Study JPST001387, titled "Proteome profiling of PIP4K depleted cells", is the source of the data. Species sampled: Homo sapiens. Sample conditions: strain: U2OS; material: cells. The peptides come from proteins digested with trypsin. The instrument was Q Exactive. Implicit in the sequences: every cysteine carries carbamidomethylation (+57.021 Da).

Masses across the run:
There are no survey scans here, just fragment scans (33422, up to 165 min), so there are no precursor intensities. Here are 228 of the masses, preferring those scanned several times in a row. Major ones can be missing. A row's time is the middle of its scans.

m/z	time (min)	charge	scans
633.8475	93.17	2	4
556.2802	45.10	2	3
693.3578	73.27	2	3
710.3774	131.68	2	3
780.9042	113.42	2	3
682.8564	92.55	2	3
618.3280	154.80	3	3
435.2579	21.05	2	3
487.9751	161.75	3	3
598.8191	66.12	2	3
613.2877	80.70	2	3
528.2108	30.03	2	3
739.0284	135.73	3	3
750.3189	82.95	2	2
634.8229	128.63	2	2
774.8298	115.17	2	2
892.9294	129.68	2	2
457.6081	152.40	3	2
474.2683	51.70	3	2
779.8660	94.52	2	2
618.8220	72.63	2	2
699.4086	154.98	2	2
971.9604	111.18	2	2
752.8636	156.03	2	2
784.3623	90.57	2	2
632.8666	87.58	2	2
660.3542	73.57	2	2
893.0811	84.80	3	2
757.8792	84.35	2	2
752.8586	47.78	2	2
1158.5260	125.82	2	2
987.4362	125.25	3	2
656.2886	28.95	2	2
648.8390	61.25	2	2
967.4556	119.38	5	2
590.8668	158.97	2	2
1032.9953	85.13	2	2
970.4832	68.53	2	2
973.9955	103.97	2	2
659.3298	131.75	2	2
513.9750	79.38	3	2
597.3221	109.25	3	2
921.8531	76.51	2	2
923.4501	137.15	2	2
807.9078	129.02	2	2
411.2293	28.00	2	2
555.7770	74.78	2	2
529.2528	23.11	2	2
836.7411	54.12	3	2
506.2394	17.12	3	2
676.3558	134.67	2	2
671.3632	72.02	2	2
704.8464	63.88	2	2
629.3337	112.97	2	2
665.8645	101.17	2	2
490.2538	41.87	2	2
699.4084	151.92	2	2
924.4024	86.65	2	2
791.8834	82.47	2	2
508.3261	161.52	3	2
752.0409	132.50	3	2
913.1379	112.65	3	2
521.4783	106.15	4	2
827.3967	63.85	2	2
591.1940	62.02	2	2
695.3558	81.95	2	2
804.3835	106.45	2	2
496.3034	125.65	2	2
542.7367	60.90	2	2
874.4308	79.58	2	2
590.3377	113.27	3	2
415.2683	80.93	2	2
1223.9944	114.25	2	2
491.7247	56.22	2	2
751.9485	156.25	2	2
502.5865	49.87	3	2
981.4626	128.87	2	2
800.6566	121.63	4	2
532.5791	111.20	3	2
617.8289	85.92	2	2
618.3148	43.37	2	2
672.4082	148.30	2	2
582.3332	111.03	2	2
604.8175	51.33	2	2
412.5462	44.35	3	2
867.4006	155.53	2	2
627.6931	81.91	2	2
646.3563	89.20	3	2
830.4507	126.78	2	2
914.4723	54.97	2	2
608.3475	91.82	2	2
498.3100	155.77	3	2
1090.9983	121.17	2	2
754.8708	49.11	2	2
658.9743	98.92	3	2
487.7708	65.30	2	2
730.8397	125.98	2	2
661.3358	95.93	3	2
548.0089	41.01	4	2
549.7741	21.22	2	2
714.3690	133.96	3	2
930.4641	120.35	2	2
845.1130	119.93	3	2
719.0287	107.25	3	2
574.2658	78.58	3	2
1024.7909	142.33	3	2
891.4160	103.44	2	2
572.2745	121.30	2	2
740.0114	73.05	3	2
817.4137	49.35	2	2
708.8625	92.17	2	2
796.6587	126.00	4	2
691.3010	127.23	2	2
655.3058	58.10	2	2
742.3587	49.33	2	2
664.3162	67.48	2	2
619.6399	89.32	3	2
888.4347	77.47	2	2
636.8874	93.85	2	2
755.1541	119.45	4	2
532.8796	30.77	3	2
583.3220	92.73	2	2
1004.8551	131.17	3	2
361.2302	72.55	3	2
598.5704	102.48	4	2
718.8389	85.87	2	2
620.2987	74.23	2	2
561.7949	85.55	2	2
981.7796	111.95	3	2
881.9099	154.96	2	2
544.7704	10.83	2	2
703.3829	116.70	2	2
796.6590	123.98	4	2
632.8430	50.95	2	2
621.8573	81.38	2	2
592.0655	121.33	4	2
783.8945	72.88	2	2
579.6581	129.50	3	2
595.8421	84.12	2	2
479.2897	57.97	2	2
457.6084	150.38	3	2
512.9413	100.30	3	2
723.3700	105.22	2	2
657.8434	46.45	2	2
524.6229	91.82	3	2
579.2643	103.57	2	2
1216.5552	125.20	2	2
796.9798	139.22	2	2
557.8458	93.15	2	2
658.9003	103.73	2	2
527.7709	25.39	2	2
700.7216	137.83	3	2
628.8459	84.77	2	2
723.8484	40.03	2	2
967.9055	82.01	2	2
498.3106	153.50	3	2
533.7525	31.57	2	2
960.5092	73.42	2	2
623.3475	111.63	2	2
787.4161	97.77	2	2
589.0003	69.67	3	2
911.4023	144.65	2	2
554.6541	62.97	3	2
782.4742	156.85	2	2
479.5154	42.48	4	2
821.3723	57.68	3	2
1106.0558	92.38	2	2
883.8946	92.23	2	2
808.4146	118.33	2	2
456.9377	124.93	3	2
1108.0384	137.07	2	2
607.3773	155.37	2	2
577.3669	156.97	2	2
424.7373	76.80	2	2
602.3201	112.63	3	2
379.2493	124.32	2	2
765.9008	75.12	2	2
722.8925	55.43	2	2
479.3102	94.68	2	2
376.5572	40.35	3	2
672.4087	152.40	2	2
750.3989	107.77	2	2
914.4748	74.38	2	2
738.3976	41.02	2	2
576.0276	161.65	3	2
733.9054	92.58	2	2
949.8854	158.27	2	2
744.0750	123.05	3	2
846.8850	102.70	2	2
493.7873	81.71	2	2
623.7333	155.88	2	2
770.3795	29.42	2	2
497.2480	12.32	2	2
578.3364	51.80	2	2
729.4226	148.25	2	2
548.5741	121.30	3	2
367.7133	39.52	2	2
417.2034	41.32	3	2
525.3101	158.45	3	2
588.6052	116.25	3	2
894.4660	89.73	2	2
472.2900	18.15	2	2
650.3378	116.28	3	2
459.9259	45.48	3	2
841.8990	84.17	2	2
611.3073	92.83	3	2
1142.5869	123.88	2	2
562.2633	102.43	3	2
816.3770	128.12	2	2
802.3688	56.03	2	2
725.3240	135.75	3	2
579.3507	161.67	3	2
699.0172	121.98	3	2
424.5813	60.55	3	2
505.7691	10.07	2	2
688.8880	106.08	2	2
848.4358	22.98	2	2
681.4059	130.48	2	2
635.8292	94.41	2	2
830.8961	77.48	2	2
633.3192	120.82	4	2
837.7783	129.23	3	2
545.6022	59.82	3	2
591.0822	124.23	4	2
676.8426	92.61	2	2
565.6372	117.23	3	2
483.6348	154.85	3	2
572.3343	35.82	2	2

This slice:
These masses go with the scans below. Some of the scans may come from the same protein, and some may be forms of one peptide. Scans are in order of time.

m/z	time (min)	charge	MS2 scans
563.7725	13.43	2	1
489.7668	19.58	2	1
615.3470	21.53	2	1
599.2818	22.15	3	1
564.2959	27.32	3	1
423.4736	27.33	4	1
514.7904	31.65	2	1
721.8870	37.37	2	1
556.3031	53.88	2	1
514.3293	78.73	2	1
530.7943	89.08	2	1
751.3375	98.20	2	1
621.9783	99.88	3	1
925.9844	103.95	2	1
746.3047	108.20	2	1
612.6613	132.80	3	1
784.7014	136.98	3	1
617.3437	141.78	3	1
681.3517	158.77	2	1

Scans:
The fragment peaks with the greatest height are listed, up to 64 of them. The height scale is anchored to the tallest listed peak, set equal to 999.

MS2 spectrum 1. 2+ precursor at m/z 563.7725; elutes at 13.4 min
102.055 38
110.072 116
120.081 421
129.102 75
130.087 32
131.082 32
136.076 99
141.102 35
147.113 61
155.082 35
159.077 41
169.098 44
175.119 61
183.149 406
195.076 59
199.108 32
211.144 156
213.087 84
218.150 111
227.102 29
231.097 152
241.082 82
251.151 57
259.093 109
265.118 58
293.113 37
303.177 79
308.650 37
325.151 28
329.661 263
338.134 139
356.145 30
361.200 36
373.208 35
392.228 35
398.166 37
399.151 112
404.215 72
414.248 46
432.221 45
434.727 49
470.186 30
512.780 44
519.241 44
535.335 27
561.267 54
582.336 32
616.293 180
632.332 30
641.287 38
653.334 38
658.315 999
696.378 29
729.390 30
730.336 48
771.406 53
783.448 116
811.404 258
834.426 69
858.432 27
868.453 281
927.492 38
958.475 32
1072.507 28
Interpretation: EEPLPEEQR
Confidence in the match: 99%
Fragment annotation:
102.055 38 a1
110.072 116 ?
120.081 421 ?
129.102 75 ?
130.087 32 ?
131.082 32 ?
136.076 99 ?
141.102 35 ?
147.113 61 ?
155.082 35 ?
159.077 41 ?
169.098 44 ?
175.119 61 y1
183.149 406 internal PL-CO
195.076 59 ?
199.108 32 internal EP-CO
211.144 156 internal PL
213.087 84 ?
218.150 111 ?
227.102 29 internal EP
231.097 152 a2
241.082 82 b2-H2O
251.151 57 ?
259.093 109 b2
265.118 58 ?
293.113 37 ?
303.177 79 y2
308.650 37 ?
325.151 28 ?
329.661 263 y5++
338.134 139 b3-H2O
356.145 30 b3
361.200 36 ?
373.208 35 ?
392.228 35 ?
398.166 37 ?
399.151 112 ?
404.215 72 ?
414.248 46 ?
432.221 45 y3
434.727 49 y7++
470.186 30 ?
512.780 44 ?
519.241 44 ?
535.335 27 ?
561.267 54 y4
582.336 32 ?
616.293 180 ?
632.332 30 ?
641.287 38 y5-NH3
653.334 38 ?
658.315 999 y5
696.378 29 ?
729.390 30 ?
730.336 48 ?
771.406 53 y6
783.448 116 ?
811.404 258 ?
834.426 69 ?
858.432 27 ?
868.453 281 y7
927.492 38 ?
958.475 32 ?
1072.507 28 ?
Further peaks fit a co-eluting peptide: GTVRPANDFNPDADAK (3+), giving 147.113 [y1], 159.077 [b2], 218.150 [y2], 404.215 [y4], 414.248 [b4], 519.241 [y5], 582.336 [b6], 616.293 [y6], 696.378 [b7], 730.336 [y7], 811.404 [b8], 958.475 [b9]

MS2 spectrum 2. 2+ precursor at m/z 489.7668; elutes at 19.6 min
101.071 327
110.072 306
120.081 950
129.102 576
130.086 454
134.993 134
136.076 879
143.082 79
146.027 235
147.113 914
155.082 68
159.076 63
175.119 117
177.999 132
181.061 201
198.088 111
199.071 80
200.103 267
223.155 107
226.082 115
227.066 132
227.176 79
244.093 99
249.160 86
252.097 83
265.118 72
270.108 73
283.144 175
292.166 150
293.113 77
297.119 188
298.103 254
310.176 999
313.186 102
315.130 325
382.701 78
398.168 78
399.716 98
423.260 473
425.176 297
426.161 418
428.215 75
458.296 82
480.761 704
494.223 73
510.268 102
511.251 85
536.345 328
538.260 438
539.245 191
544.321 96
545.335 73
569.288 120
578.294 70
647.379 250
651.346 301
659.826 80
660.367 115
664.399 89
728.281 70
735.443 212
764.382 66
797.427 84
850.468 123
Interpretation: QDAQILYK
Confidence in the match: 99%
Fragment annotation:
101.071 327 a1
110.072 306 ?
120.081 950 ?
129.102 576 y1-H2O
130.086 454 y1-NH3
134.993 134 ?
136.076 879 imm Y
143.082 79 ?
146.027 235 ?
147.113 914 y1
155.082 68 ?
159.076 63 ?
175.119 117 ?
177.999 132 ?
181.061 201 ?
198.088 111 ?
199.071 80 ?
200.103 267 internal AQ
223.155 107 ?
226.082 115 b2-H2O
227.066 132 b2-NH3
227.176 79 internal IL
244.093 99 b2
249.160 86 ?
252.097 83 ?
265.118 72 ?
270.108 73 ?
283.144 175 ?
292.166 150 y2-H2O
293.113 77 ?
297.119 188 b3-H2O
298.103 254 b3-NH3
310.176 999 y2
313.186 102 internal AQI
315.130 325 b3
382.701 78 ?
398.168 78 ?
399.716 98 ?
423.260 473 y3
425.176 297 b4-H2O
426.161 418 b4-NH3
428.215 75 internal DAQI
458.296 82 ?
480.761 704 parent-H2O++
494.223 73 ?
510.268 102 ?
511.251 85 ?
536.345 328 y4
538.260 438 b5-H2O
539.245 191 b5-NH3
544.321 96 ?
545.335 73 ?
569.288 120 ?
578.294 70 ?
647.379 250 y5-NH3
651.346 301 b6-H2O
659.826 80 ?
660.367 115 ?
664.399 89 y5
728.281 70 ?
735.443 212 y6
764.382 66 ?
797.427 84 ?
850.468 123 y7

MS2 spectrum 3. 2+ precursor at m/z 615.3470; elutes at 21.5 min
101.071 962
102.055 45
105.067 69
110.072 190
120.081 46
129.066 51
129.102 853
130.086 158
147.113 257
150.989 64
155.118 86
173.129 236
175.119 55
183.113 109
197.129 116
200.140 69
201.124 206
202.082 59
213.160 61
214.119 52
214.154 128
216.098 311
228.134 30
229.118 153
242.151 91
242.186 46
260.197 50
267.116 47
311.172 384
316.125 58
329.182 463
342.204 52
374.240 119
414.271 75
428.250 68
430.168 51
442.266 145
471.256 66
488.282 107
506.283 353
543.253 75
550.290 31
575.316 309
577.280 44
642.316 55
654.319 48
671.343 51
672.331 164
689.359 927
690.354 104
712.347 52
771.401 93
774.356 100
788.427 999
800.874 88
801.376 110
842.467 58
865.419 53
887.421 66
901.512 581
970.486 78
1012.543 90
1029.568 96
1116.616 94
Interpretation: LSQLVNSNNLK
Confidence in the match: 99%
Fragment annotation:
101.071 962 imm Q
102.055 45 ?
105.067 69 ?
110.072 190 ?
120.081 46 ?
129.066 51 ?
129.102 853 y1-H2O
130.086 158 y1-NH3
147.113 257 y1
150.989 64 ?
155.118 86 ?
173.129 236 a2
175.119 55 ?
183.113 109 b2-H2O
197.129 116 ?
200.140 69 internal NL-CO
201.124 206 b2
202.082 59 internal NS
213.160 61 internal LV
214.119 52 internal VN
214.154 128 internal QL-CO
216.098 311 internal SQ
228.134 30 internal NL
229.118 153 ?
242.151 91 internal QL
242.186 46 y2-H2O
260.197 50 y2
267.116 47 ?
311.172 384 b3-H2O
316.125 58 internal NSN
329.182 463 b3
342.204 52 ?
374.240 119 y3
414.271 75 a4
428.250 68 internal SQLV
430.168 51 internal NSNN
442.266 145 b4
471.256 66 y4-NH3
488.282 107 y4
506.283 353 y9-H2O++
543.253 75 ?
550.290 31 y10-NH3++
575.316 309 y5
577.280 44 ?
642.316 55 ?
654.319 48 ?
671.343 51 y6-H2O
672.331 164 y6-NH3
689.359 927 y6
690.354 104 ?
712.347 52 ?
771.401 93 y7-NH3
774.356 100 ?
788.427 999 y7
800.874 88 ?
801.376 110 ?
842.467 58 ?
865.419 53 ?
887.421 66 ?
901.512 581 y8
970.486 78 ?
1012.543 90 y9-NH3
1029.568 96 y9
1116.616 94 ?

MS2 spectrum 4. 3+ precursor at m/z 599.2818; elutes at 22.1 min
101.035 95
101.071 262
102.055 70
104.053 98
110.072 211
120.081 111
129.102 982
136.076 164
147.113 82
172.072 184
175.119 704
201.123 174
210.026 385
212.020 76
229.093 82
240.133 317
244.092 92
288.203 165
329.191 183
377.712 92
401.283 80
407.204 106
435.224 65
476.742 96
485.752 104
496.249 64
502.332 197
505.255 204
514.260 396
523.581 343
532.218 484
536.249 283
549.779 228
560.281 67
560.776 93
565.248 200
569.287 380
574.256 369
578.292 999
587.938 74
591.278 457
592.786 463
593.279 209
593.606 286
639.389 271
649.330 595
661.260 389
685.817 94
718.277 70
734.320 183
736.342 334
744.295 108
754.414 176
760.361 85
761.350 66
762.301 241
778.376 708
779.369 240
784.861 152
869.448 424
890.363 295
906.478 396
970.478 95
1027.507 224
Interpretation: RMEDETQKELETMR
Confidence in the match: 99%
Fragment annotation:
101.035 95 ?
101.071 262 imm Q
102.055 70 imm E
104.053 98 imm M
110.072 211 ?
120.081 111 ?
129.102 982 ?
136.076 164 ?
147.113 82 ?
172.072 184 ?
175.119 704 y1
201.123 174 ?
210.026 385 ?
212.020 76 ?
229.093 82 ?
240.133 317 ?
244.092 92 ?
288.203 165 ?
329.191 183 ?
377.712 92 ?
401.283 80 ?
407.204 106 y3
435.224 65 ?
476.742 96 ?
485.752 104 ?
496.249 64 ?
502.332 197 ?
505.255 204 ?
514.260 396 ?
523.581 343 ?
532.218 484 b4
536.249 283 y4
549.779 228 ?
560.281 67 ?
560.776 93 ?
565.248 200 b9-H2O++
569.287 380 ?
574.256 369 b9++
578.292 999 ?
587.938 74 ?
591.278 457 ?
592.786 463 ?
593.279 209 parent-H2O+++
593.606 286 parent-NH3+++
639.389 271 ?
649.330 595 y5
661.260 389 b5
685.817 94 ?
718.277 70 ?
734.320 183 ?
736.342 334 ?
744.295 108 b6-H2O
754.414 176 ?
760.361 85 y6-H2O
761.350 66 y6-NH3
762.301 241 b6
778.376 708 y6
779.369 240 ?
784.861 152 ?
869.448 424 ?
890.363 295 b7
906.478 396 y7
970.478 95 ?
1027.507 224 ?

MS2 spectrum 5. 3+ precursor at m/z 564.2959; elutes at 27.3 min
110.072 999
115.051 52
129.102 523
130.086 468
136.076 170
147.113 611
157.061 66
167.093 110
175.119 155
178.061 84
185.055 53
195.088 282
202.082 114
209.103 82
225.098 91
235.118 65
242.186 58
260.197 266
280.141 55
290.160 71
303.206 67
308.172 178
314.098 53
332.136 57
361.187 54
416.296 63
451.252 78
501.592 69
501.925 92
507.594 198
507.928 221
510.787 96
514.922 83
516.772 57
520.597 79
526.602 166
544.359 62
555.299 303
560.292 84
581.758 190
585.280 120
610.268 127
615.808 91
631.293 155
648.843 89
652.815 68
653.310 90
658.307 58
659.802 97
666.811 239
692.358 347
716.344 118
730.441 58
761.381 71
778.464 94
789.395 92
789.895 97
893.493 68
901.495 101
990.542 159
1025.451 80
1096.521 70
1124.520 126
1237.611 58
Interpretation: IGHSFENRPMYVLK
Confidence in the match: 99%
Fragment annotation:
110.072 999 imm H
115.051 52 ?
129.102 523 y1-H2O
130.086 468 y1-NH3
136.076 170 imm Y
147.113 611 y1
157.061 66 ?
167.093 110 internal GH-CO
175.119 155 ?
178.061 84 ?
185.055 53 ?
195.088 282 internal GH
202.082 114 ?
209.103 82 ?
225.098 91 internal HS
235.118 65 ?
242.186 58 y2-H2O
260.197 266 y2
280.141 55 ?
290.160 71 b3-H2O
303.206 67 ?
308.172 178 b3
314.098 53 ?
332.136 57 ?
361.187 54 ?
416.296 63 ?
451.252 78 ?
501.592 69 ?
501.925 92 ?
507.594 198 y12+++
507.928 221 y12+++ M+1
510.787 96 y8++
514.922 83 ?
516.772 57 ?
520.597 79 ?
526.602 166 y13+++
544.359 62 ?
555.299 303 ?
560.292 84 ?
581.758 190 ?
585.280 120 b10++
610.268 127 ?
615.808 91 ?
631.293 155 ?
648.843 89 y10++
652.815 68 ?
653.310 90 b6-H2O
658.307 58 ?
659.802 97 ?
666.811 239 b11++
692.358 347 y11++
716.344 118 b12++
730.441 58 ?
761.381 71 ?
778.464 94 ?
789.395 92 y13++
789.895 97 y13++ M+1
893.493 68 ?
901.495 101 ?
990.542 159 ?
1025.451 80 ?
1096.521 70 ?
1124.520 126 ?
1237.611 58 ?
Further peaks fit a co-eluting peptide: SNEDQSMGNWQIKR (3+), giving 175.119 [y1], 202.082 [b2], 416.296 [y3], 544.359 [y4], 730.441 [y5], 901.495 [y7]

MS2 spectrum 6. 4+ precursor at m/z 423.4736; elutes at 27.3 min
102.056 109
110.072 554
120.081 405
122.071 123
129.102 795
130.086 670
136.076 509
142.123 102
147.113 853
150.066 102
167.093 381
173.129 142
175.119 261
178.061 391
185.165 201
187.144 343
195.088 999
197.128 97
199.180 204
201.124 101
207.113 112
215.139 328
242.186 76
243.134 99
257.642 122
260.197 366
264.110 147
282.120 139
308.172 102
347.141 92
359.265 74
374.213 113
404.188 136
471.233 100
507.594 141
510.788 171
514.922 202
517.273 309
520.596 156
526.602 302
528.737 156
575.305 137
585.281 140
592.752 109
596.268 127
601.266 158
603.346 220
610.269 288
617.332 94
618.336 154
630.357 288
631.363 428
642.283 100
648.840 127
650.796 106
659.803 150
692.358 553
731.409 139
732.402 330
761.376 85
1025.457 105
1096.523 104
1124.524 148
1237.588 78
Same neutral mass as scan 5, at another charge and at about the same time. Shared peaks include scan 5's b10++, y1, y2, y8++, y10++, y11++, y12+++ and y13+++.
Interpretation: IGHSFENRPMYVLK
Confidence in the match: 99%
Fragment annotation:
102.056 109 imm E
110.072 554 imm H
120.081 405 imm F
122.071 123 ?
129.102 795 y1-H2O
130.086 670 y1-NH3
136.076 509 imm Y
142.123 102 ?
147.113 853 y1
150.066 102 ?
167.093 381 ?
173.129 142 ?
175.119 261 ?
178.061 391 ?
185.165 201 ?
187.144 343 ?
195.088 999 ?
197.128 97 ?
199.180 204 ?
201.124 101 ?
207.113 112 ?
215.139 328 ?
242.186 76 y2-H2O
243.134 99 ?
257.642 122 ?
260.197 366 y2
264.110 147 internal GHS-H2O
282.120 139 internal GHS
308.172 102 b3
347.141 92 ?
359.265 74 y3
374.213 113 ?
404.188 136 ?
471.233 100 b8++
507.594 141 y12+++
510.788 171 y8++
514.922 202 ?
517.273 309 ?
520.596 156 ?
526.602 302 y13+++
528.737 156 ?
575.305 137 y9++
585.281 140 b10++
592.752 109 ?
596.268 127 ?
601.266 158 ?
603.346 220 ?
610.269 288 ?
617.332 94 ?
618.336 154 ?
630.357 288 ?
631.363 428 ?
642.283 100 ?
648.840 127 y10++
650.796 106 ?
659.803 150 ?
692.358 553 y11++
731.409 139 ?
732.402 330 ?
761.376 85 ?
1025.457 105 ?
1096.523 104 ?
1124.524 148 ?
1237.588 78 ?

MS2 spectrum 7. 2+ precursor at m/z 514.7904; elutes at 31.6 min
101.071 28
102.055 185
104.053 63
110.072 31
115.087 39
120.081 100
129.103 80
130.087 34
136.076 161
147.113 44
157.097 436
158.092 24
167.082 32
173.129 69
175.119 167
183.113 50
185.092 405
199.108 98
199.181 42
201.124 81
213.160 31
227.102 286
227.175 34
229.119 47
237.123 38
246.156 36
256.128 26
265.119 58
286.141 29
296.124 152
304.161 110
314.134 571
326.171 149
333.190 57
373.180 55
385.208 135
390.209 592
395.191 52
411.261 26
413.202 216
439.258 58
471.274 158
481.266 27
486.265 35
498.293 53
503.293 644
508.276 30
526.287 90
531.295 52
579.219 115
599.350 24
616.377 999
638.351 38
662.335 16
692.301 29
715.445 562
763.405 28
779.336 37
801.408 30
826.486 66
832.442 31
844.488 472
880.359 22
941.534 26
Interpretation: SPEVLLGSAR
Confidence in the match: 99%
Fragment annotation:
101.071 28 ?
102.055 185 imm E
104.053 63 ?
110.072 31 ?
115.087 39 ?
120.081 100 ?
129.103 80 ?
130.087 34 ?
136.076 161 ?
147.113 44 ?
157.097 436 a2
158.092 24 y1-NH3
167.082 32 b2-H2O
173.129 69 ?
175.119 167 y1
183.113 50 ?
185.092 405 b2
199.108 98 internal PE-CO
199.181 42 internal LL-CO
201.124 81 internal EV-CO
213.160 31 internal VL
227.102 286 internal PE
227.175 34 internal LL
229.119 47 internal EV
237.123 38 ?
246.156 36 y2
256.128 26 ?
265.119 58 ?
286.141 29 a3
296.124 152 b3-H2O
304.161 110 ?
314.134 571 b3
326.171 149 internal PEV
333.190 57 y3
373.180 55 y4-NH3
385.208 135 a4
390.209 592 y4
395.191 52 b4-H2O
411.261 26 ?
413.202 216 b4
439.258 58 internal PEVL
471.274 158 y9++
481.266 27 ?
486.265 35 y5-NH3
498.293 53 a5
503.293 644 y5
508.276 30 b5-H2O
526.287 90 b5
531.295 52 ?
579.219 115 ?
599.350 24 y6-NH3
616.377 999 y6
638.351 38 ?
662.335 16 ?
692.301 29 ?
715.445 562 y7
763.405 28 ?
779.336 37 ?
801.408 30 ?
826.486 66 ?
832.442 31 ?
844.488 472 y8
880.359 22 ?
941.534 26 y9

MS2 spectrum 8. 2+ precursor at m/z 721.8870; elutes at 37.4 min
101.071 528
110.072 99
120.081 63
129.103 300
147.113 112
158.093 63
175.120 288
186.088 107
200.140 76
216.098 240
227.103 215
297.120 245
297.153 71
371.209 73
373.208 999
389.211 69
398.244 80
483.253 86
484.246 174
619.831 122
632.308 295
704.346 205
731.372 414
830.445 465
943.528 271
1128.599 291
Interpretation: VSQGQLVVMQPEK
Confidence in the match: 99%
Fragment annotation:
101.071 528 imm Q
110.072 99 ?
120.081 63 ?
129.103 300 y1-H2O
147.113 112 y1
158.093 63 internal QG-CO
175.120 288 ?
186.088 107 internal QG
200.140 76 ?
216.098 240 internal SQ
227.103 215 internal PE
297.120 245 ?
297.153 71 b3-H2O
371.209 73 ?
373.208 999 y3
389.211 69 ?
398.244 80 ?
483.253 86 y4-H2O
484.246 174 ?
619.831 122 y11-H2O++
632.308 295 y5
704.346 205 ?
731.372 414 y6
830.445 465 y7
943.528 271 y8
1128.599 291 y10

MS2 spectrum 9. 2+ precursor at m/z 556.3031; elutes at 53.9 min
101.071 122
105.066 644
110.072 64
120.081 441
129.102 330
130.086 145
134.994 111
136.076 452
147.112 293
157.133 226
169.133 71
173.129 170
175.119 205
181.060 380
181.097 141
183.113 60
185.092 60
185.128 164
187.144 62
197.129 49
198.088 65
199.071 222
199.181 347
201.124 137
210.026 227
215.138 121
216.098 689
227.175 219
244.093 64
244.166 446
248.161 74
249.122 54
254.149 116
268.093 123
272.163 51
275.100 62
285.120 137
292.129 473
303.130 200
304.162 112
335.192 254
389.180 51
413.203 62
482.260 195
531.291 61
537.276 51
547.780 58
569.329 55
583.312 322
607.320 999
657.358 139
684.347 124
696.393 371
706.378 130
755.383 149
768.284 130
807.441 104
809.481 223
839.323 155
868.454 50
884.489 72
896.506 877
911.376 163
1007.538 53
Interpretation: SQSLLTFSTK
Confidence in the match: 99%
Fragment annotation:
101.071 122 imm Q
105.066 644 ?
110.072 64 ?
120.081 441 imm F
129.102 330 y1-H2O
130.086 145 y1-NH3
134.994 111 ?
136.076 452 ?
147.112 293 y1
157.133 226 ?
169.133 71 ?
173.129 170 ?
175.119 205 ?
181.060 380 ?
181.097 141 ?
183.113 60 ?
185.092 60 ?
185.128 164 ?
187.144 62 ?
197.129 49 ?
198.088 65 b2-H2O
199.071 222 b2-NH3
199.181 347 ?
201.124 137 ?
210.026 227 ?
215.138 121 ?
216.098 689 b2
227.175 219 ?
244.093 64 ?
244.166 446 ?
248.161 74 y2
249.122 54 ?
254.149 116 ?
268.093 123 ?
272.163 51 ?
275.100 62 ?
285.120 137 b3-H2O
292.129 473 ?
303.130 200 b3
304.162 112 ?
335.192 254 y3
389.180 51 ?
413.203 62 ?
482.260 195 y4
531.291 61 ?
537.276 51 ?
547.780 58 ?
569.329 55 ?
583.312 322 y5
607.320 999 ?
657.358 139 ?
684.347 124 ?
696.393 371 y6
706.378 130 ?
755.383 149 ?
768.284 130 ?
807.441 104 ?
809.481 223 y7
839.323 155 ?
868.454 50 ?
884.489 72 ?
896.506 877 y8
911.376 163 ?
1007.538 53 y9-NH3

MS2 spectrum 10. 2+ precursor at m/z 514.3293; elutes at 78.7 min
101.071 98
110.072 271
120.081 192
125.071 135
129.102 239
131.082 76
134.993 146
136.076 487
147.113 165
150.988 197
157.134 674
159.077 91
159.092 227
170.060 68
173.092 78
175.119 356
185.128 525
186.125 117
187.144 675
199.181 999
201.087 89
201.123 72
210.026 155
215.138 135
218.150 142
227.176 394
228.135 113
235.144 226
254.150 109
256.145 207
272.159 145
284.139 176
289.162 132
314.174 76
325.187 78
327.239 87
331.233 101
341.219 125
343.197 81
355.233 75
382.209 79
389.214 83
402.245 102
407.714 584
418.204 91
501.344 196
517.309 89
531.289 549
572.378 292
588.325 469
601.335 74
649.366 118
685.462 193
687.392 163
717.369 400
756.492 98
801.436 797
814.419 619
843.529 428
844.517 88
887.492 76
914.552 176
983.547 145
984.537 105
Interpretation: LASALAGLIAK
Confidence in the match: 99%
Fragment annotation:
101.071 98 ?
110.072 271 ?
120.081 192 ?
125.071 135 ?
129.102 239 y1-H2O
131.082 76 ?
134.993 146 ?
136.076 487 ?
147.113 165 y1
150.988 197 ?
157.134 674 a2
159.077 91 ?
159.092 227 ?
170.060 68 ?
173.092 78 ?
175.119 356 ?
185.128 525 b2
186.125 117 ?
187.144 675 ?
199.181 999 ?
201.087 89 ?
201.123 72 y2-NH3
210.026 155 ?
215.138 135 ?
218.150 142 y2
227.176 394 ?
228.135 113 ?
235.144 226 ?
254.150 109 b3-H2O
256.145 207 ?
272.159 145 b3
284.139 176 ?
289.162 132 ?
314.174 76 ?
325.187 78 b4-H2O
327.239 87 ?
331.233 101 y3
341.219 125 ?
343.197 81 b4
355.233 75 internal LAGL
382.209 79 ?
389.214 83 ?
402.245 102 ?
407.714 584 ?
418.204 91 ?
501.344 196 y5
517.309 89 ?
531.289 549 ?
572.378 292 y6
588.325 469 ?
601.335 74 ?
649.366 118 ?
685.462 193 y7
687.392 163 ?
717.369 400 ?
756.492 98 y8
801.436 797 ?
814.419 619 ?
843.529 428 y9
844.517 88 ?
887.492 76 ?
914.552 176 ?
983.547 145 ?
984.537 105 ?
Further peaks fit a co-eluting peptide: LLNVWQVR (2+), giving 175.119 [y1], 227.176 [b2], 341.219 [b3], 402.245 [y3], 588.325 [y4], 687.392 [y5], 801.436 [y6]

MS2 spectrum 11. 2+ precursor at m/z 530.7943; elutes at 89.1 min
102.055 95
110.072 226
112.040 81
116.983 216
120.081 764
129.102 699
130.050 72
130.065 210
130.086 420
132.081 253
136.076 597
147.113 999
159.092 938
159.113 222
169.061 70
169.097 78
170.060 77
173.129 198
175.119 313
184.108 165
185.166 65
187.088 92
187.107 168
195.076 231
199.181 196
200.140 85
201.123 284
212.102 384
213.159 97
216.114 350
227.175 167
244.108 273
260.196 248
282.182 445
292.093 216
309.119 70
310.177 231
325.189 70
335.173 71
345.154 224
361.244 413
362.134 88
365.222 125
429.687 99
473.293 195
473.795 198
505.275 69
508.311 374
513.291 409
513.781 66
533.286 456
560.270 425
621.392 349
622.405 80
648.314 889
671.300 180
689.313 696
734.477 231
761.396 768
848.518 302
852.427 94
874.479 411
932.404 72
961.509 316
Interpretation: VSLIDMVQR
Confidence in the match: 99%
Fragment annotation:
102.055 95 ?
110.072 226 ?
112.040 81 ?
116.983 216 ?
120.081 764 ?
129.102 699 ?
130.050 72 ?
130.065 210 ?
130.086 420 ?
132.081 253 ?
136.076 597 ?
147.113 999 ?
159.092 938 ?
159.113 222 a2
169.061 70 ?
169.097 78 b2-H2O
170.060 77 ?
173.129 198 ?
175.119 313 y1
184.108 165 ?
185.166 65 ?
187.088 92 ?
187.107 168 b2
195.076 231 ?
199.181 196 ?
200.140 85 ?
201.123 284 ?
212.102 384 ?
213.159 97 ?
216.114 350 ?
227.175 167 ?
244.108 273 ?
260.196 248 ?
282.182 445 b3-H2O
292.093 216 ?
309.119 70 ?
310.177 231 ?
325.189 70 ?
335.173 71 ?
345.154 224 ?
361.244 413 ?
362.134 88 ?
365.222 125 ?
429.687 99 ?
473.293 195 ?
473.795 198 ?
505.275 69 ?
508.311 374 ?
513.291 409 ?
513.781 66 ?
533.286 456 y4
560.270 425 ?
621.392 349 ?
622.405 80 ?
648.314 889 y5
671.300 180 ?
689.313 696 ?
734.477 231 ?
761.396 768 y6
848.518 302 ?
852.427 94 ?
874.479 411 y7
932.404 72 ?
961.509 316 y8
Further peaks fit a co-eluting peptide: NPNLLFTLK (2+), giving 147.113 [y1], 212.102 [b2], 260.196 [y2], 361.244 [y3], 508.311 [y4], 621.392 [y5], 734.477 [y6], 848.518 [y7]

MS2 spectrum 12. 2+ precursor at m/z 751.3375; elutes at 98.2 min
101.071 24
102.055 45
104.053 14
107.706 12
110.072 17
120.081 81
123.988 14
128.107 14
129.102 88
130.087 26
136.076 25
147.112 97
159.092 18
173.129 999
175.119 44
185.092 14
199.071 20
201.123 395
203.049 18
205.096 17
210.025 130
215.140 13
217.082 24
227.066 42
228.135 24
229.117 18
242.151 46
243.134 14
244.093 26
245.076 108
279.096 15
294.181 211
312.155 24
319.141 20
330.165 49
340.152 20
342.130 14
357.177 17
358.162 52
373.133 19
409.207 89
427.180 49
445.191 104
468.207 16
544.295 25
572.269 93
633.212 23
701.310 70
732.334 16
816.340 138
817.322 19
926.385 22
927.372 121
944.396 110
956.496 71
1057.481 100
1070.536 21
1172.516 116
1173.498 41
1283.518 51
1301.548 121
Interpretation: SLEDLQDEYDFK
Confidence in the match: 99%
Fragment annotation:
101.071 24 imm Q
102.055 45 imm E
104.053 14 ?
107.706 12 ?
110.072 17 ?
120.081 81 imm F
123.988 14 ?
128.107 14 ?
129.102 88 y1-H2O
130.087 26 y1-NH3
136.076 25 imm Y
147.112 97 y1
159.092 18 ?
173.129 999 a2
175.119 44 ?
185.092 14 ?
199.071 20 ?
201.123 395 b2
203.049 18 ?
205.096 17 ?
210.025 130 ?
215.140 13 internal LE-CO
217.082 24 internal ED-CO
227.066 42 internal ED-H2O
228.135 24 ?
229.117 18 internal DL
242.151 46 internal LQ
243.134 14 internal LE
244.093 26 internal QD
245.076 108 internal ED
279.096 15 internal YD
294.181 211 y2
312.155 24 b3-H2O
319.141 20 ?
330.165 49 b3
340.152 20 internal LED-H2O
342.130 14 ?
357.177 17 internal DLQ
358.162 52 internal LED
373.133 19 internal QDE
409.207 89 y3
427.180 49 b4-H2O
445.191 104 b4
468.207 16 ?
544.295 25 ?
572.269 93 y4
633.212 23 ?
701.310 70 y5
732.334 16 ?
816.340 138 y6
817.322 19 ?
926.385 22 y7-H2O
927.372 121 y7-NH3
944.396 110 y7
956.496 71 ?
1057.481 100 y8
1070.536 21 ?
1172.516 116 y9
1173.498 41 ?
1283.518 51 ?
1301.548 121 y10

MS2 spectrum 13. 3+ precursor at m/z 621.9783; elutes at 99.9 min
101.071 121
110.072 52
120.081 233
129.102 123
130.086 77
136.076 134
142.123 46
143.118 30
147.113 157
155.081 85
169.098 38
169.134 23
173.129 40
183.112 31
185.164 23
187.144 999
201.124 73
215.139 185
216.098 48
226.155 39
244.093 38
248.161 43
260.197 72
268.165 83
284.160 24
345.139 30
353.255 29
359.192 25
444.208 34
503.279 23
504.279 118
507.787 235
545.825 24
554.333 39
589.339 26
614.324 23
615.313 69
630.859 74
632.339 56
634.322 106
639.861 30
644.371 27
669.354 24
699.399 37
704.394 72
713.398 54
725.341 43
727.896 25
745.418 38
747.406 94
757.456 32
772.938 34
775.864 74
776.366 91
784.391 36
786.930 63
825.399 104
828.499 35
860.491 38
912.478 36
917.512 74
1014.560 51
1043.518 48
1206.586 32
Interpretation: TIVTNEYMKDDFFIK
Confidence in the match: 99%
Fragment annotation:
101.071 121 ?
110.072 52 ?
120.081 233 imm F
129.102 123 y1-H2O
130.086 77 y1-NH3
136.076 134 imm Y
142.123 46 ?
143.118 30 ?
147.113 157 y1
155.081 85 ?
169.098 38 ?
169.134 23 ?
173.129 40 internal VT-CO
183.112 31 internal VT-H2O
185.164 23 ?
187.144 999 a2
201.124 73 internal VT
215.139 185 b2
216.098 48 internal TN
226.155 39 ?
244.093 38 internal NE
248.161 43 ?
260.197 72 y2
268.165 83 ?
284.160 24 ?
345.139 30 internal TNE
353.255 29 ?
359.192 25 ?
444.208 34 internal VTNE
503.279 23 ?
504.279 118 ?
507.787 235 ?
545.825 24 ?
554.333 39 y4
589.339 26 ?
614.324 23 ?
615.313 69 ?
630.859 74 ?
632.339 56 ?
634.322 106 ?
639.861 30 ?
644.371 27 ?
669.354 24 y5
699.399 37 ?
704.394 72 ?
713.398 54 ?
725.341 43 y11++
727.896 25 ?
745.418 38 ?
747.406 94 ?
757.456 32 ?
772.938 34 ?
775.864 74 y12++
776.366 91 y12++ M+1
784.391 36 y6
786.930 63 ?
825.399 104 y13++
828.499 35 ?
860.491 38 ?
912.478 36 y7
917.512 74 ?
1014.560 51 ?
1043.518 48 y8
1206.586 32 y9
Further peaks fit a co-eluting peptide: LDPGLIMEQVK (2+), giving 503.279 [y4], 634.322 [y5], 747.406 [y6], 860.491 [y7], 917.512 [y8], 1014.560 [y9]

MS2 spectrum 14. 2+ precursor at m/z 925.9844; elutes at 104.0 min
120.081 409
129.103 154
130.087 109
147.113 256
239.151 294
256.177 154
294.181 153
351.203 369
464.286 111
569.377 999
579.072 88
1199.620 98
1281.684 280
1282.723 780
Interpretation: VRPAELEQFESTIGFK
Confidence in the match: 90%
Fragment annotation:
120.081 409 imm F
129.103 154 y1-H2O
130.087 109 y1-NH3
147.113 256 y1
239.151 294 b2-NH3
256.177 154 b2
294.181 153 y2
351.203 369 y3
464.286 111 y4
569.377 999 ?
579.072 88 ?
1199.620 98 ?
1281.684 280 ?
1282.723 780 ?

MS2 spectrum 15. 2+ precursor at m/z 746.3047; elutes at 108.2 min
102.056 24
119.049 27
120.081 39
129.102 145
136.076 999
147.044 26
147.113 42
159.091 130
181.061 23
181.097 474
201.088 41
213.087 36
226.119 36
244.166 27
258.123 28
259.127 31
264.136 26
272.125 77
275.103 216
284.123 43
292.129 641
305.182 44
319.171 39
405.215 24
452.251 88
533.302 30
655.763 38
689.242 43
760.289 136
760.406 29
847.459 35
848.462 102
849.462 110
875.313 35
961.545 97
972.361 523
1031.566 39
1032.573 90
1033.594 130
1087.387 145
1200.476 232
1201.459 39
Interpretation: unassigned

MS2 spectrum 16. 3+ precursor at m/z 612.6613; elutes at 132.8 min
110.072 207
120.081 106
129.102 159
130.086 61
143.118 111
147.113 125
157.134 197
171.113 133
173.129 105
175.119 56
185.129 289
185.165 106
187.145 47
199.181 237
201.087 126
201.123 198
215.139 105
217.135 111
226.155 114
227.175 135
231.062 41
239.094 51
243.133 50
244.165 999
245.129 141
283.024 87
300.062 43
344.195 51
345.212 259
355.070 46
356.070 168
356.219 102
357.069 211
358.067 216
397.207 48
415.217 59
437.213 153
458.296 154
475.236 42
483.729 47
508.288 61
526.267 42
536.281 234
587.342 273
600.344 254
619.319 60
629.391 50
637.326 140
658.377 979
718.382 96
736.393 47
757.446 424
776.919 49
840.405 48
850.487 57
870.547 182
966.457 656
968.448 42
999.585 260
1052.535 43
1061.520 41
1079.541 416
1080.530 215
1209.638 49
Interpretation: GLEHVTVDDLVAEITPK
Confidence in the match: 99%
Fragment annotation:
110.072 207 imm H
120.081 106 ?
129.102 159 y1-H2O
130.086 61 y1-NH3
143.118 111 a2
147.113 125 y1
157.134 197 ?
171.113 133 b2
173.129 105 internal VT-CO
175.119 56 ?
185.129 289 ?
185.165 106 ?
187.145 47 internal IT-CO
199.181 237 ?
201.087 126 internal AE
201.123 198 internal VT
215.139 105 internal IT
217.135 111 ?
226.155 114 y2-H2O
227.175 135 ?
231.062 41 internal DD
239.094 51 ?
243.133 50 internal LE
244.165 999 y2
245.129 141 ?
283.024 87 ?
300.062 43 ?
344.195 51 ?
345.212 259 y3
355.070 46 ?
356.070 168 ?
356.219 102 ?
357.069 211 ?
358.067 216 ?
397.207 48 ?
415.217 59 internal VTVD
437.213 153 b4
458.296 154 y4
475.236 42 ?
483.729 47 b9++
508.288 61 a5
526.267 42 ?
536.281 234 b5
587.342 273 y5
600.344 254 ?
619.319 60 b6-H2O
629.391 50 ?
637.326 140 b6
658.377 979 y6
718.382 96 b7-H2O
736.393 47 b7
757.446 424 y7
776.919 49 ?
840.405 48 ?
850.487 57 ?
870.547 182 ?
966.457 656 b9
968.448 42 ?
999.585 260 ?
1052.535 43 ?
1061.520 41 b10-H2O
1079.541 416 b10
1080.530 215 ?
1209.638 49 ?

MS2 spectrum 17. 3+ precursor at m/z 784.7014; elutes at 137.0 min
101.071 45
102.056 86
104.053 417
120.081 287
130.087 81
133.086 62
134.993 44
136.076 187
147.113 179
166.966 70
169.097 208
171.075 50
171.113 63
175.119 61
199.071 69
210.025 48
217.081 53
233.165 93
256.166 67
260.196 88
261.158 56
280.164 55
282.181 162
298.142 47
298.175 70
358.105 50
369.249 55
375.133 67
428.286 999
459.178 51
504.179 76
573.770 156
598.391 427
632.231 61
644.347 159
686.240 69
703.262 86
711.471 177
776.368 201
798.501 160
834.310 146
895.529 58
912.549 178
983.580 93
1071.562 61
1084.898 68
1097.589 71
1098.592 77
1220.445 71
Interpretation: QDMEQAMTSSEMANSLGLPALK
Confidence in the match: 99%
Fragment annotation:
101.071 45 a1
102.056 86 imm E
104.053 417 imm M
120.081 287 ?
130.087 81 y1-NH3
133.086 62 ?
134.993 44 ?
136.076 187 ?
147.113 179 y1
166.966 70 ?
169.097 208 internal PA
171.075 50 ?
171.113 63 internal LG
175.119 61 ?
199.071 69 internal SE-H2O
210.025 48 ?
217.081 53 internal SE
233.165 93 ?
256.166 67 ?
260.196 88 y2
261.158 56 ?
280.164 55 ?
282.181 162 internal LPA
298.142 47 ?
298.175 70 ?
358.105 50 b3-NH3
369.249 55 ?
375.133 67 b3
428.286 999 y4
459.178 51 ?
504.179 76 b4
573.770 156 ?
598.391 427 y6
632.231 61 b5
644.347 159 ?
686.240 69 b6-NH3
703.262 86 b6
711.471 177 y7
776.368 201 ?
798.501 160 y8
834.310 146 b7
895.529 58 y9-NH3
912.549 178 y9
983.580 93 y10
1071.562 61 ?
1084.898 68 ?
1097.589 71 y11-NH3
1098.592 77 y11-NH3 M+1
1220.445 71 b11-H2O

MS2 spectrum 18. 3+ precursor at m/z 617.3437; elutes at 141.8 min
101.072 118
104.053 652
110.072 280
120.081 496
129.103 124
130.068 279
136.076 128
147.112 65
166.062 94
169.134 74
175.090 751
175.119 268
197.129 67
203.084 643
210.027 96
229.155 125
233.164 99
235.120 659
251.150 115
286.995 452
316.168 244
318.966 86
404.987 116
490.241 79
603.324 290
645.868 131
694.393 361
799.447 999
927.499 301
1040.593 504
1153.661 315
Interpretation: MALFPHLLQPVLWER
Confidence in the match: 99%
Fragment annotation:
101.072 118 imm Q
104.053 652 imm M
110.072 280 imm H
120.081 496 imm F
129.103 124 ?
130.068 279 ?
136.076 128 ?
147.112 65 ?
166.062 94 ?
169.134 74 internal PV-CO
175.090 751 a2
175.119 268 y1
197.129 67 internal PV
203.084 643 b2
210.027 96 ?
229.155 125 ?
233.164 99 ?
235.120 659 internal PH
251.150 115 internal HL
286.995 452 ?
316.168 244 b3
318.966 86 ?
404.987 116 ?
490.241 79 y3
603.324 290 y4
645.868 131 y10++
694.393 361 y11++
799.447 999 y6
927.499 301 y7
1040.593 504 y8
1153.661 315 y9

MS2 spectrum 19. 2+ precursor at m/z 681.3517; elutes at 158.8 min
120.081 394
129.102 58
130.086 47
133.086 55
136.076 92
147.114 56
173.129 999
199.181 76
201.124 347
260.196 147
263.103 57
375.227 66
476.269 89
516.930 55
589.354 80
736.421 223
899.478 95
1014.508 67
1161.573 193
Interpretation: SLFDYFLTDLK
Confidence in the match: 99%
Fragment annotation:
120.081 394 imm F
129.102 58 y1-H2O
130.086 47 y1-NH3
133.086 55 ?
136.076 92 imm Y
147.114 56 y1
173.129 999 a2
199.181 76 ?
201.124 347 b2
260.196 147 y2
263.103 57 internal FD
375.227 66 y3
476.269 89 y4
516.930 55 ?
589.354 80 y5
736.421 223 y6
899.478 95 y7
1014.508 67 y8
1161.573 193 y9

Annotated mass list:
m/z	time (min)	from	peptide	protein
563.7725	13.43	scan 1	EEPLPEEQR	EPB41L2
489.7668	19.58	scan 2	QDAQILYK	ANXA3
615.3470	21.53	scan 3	LSQLVNSNNLK	CPA4
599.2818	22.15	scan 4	RMEDETQKELETMR	PITPNB
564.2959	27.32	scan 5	IGHSFENRPMYVLK	CPA4
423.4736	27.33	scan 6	IGHSFENRPMYVLK	CPA4
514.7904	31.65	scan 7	SPEVLLGSAR	CDK1
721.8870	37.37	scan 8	VSQGQLVVMQPEK	PDIA4
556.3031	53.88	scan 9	SQSLLTFSTK	WDR75
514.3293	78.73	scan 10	LASALAGLIAK	DST
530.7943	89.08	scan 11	VSLIDMVQR	DST
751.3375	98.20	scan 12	SLEDLQDEYDFK	STAT1
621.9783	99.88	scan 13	TIVTNEYMKDDFFIK	PITPNB
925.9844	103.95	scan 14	VRPAELEQFESTIGFK	EPB41L2
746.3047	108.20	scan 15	unknown	-
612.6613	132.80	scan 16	GLEHVTVDDLVAEITPK	ENY2
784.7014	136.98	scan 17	QDMEQAMTSSEMANSLGLPALK	ARL1
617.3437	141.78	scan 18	MALFPHLLQPVLWER	CSE1L
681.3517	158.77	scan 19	SLFDYFLTDLK	TIGAR

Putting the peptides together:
- Scans 1 and 14: 2 peptides of Band 4.1-like protein 2 (EPB41L2, O43491). These scans cover residues 115-123 and 459-474 of its 1005 residues.
- Scans 3, 5 and 6: 2 peptides of Carboxypeptidase A4 (CPA4, Q9UI42). These scans cover residues 40-50 and 149-162 of its 421 residues.
- Scans 4 and 13: 2 peptides of Phosphatidylinositol transfer protein beta isoform (PITPNB, P48739). These scans cover residues 96-110 and 245-258 of its 271 residues.
- Scans 10 and 11: 2 peptides of Dystonin (DST, Q03001). These scans cover residues 1718-1726 and 7026-7036 of its 7570 residues.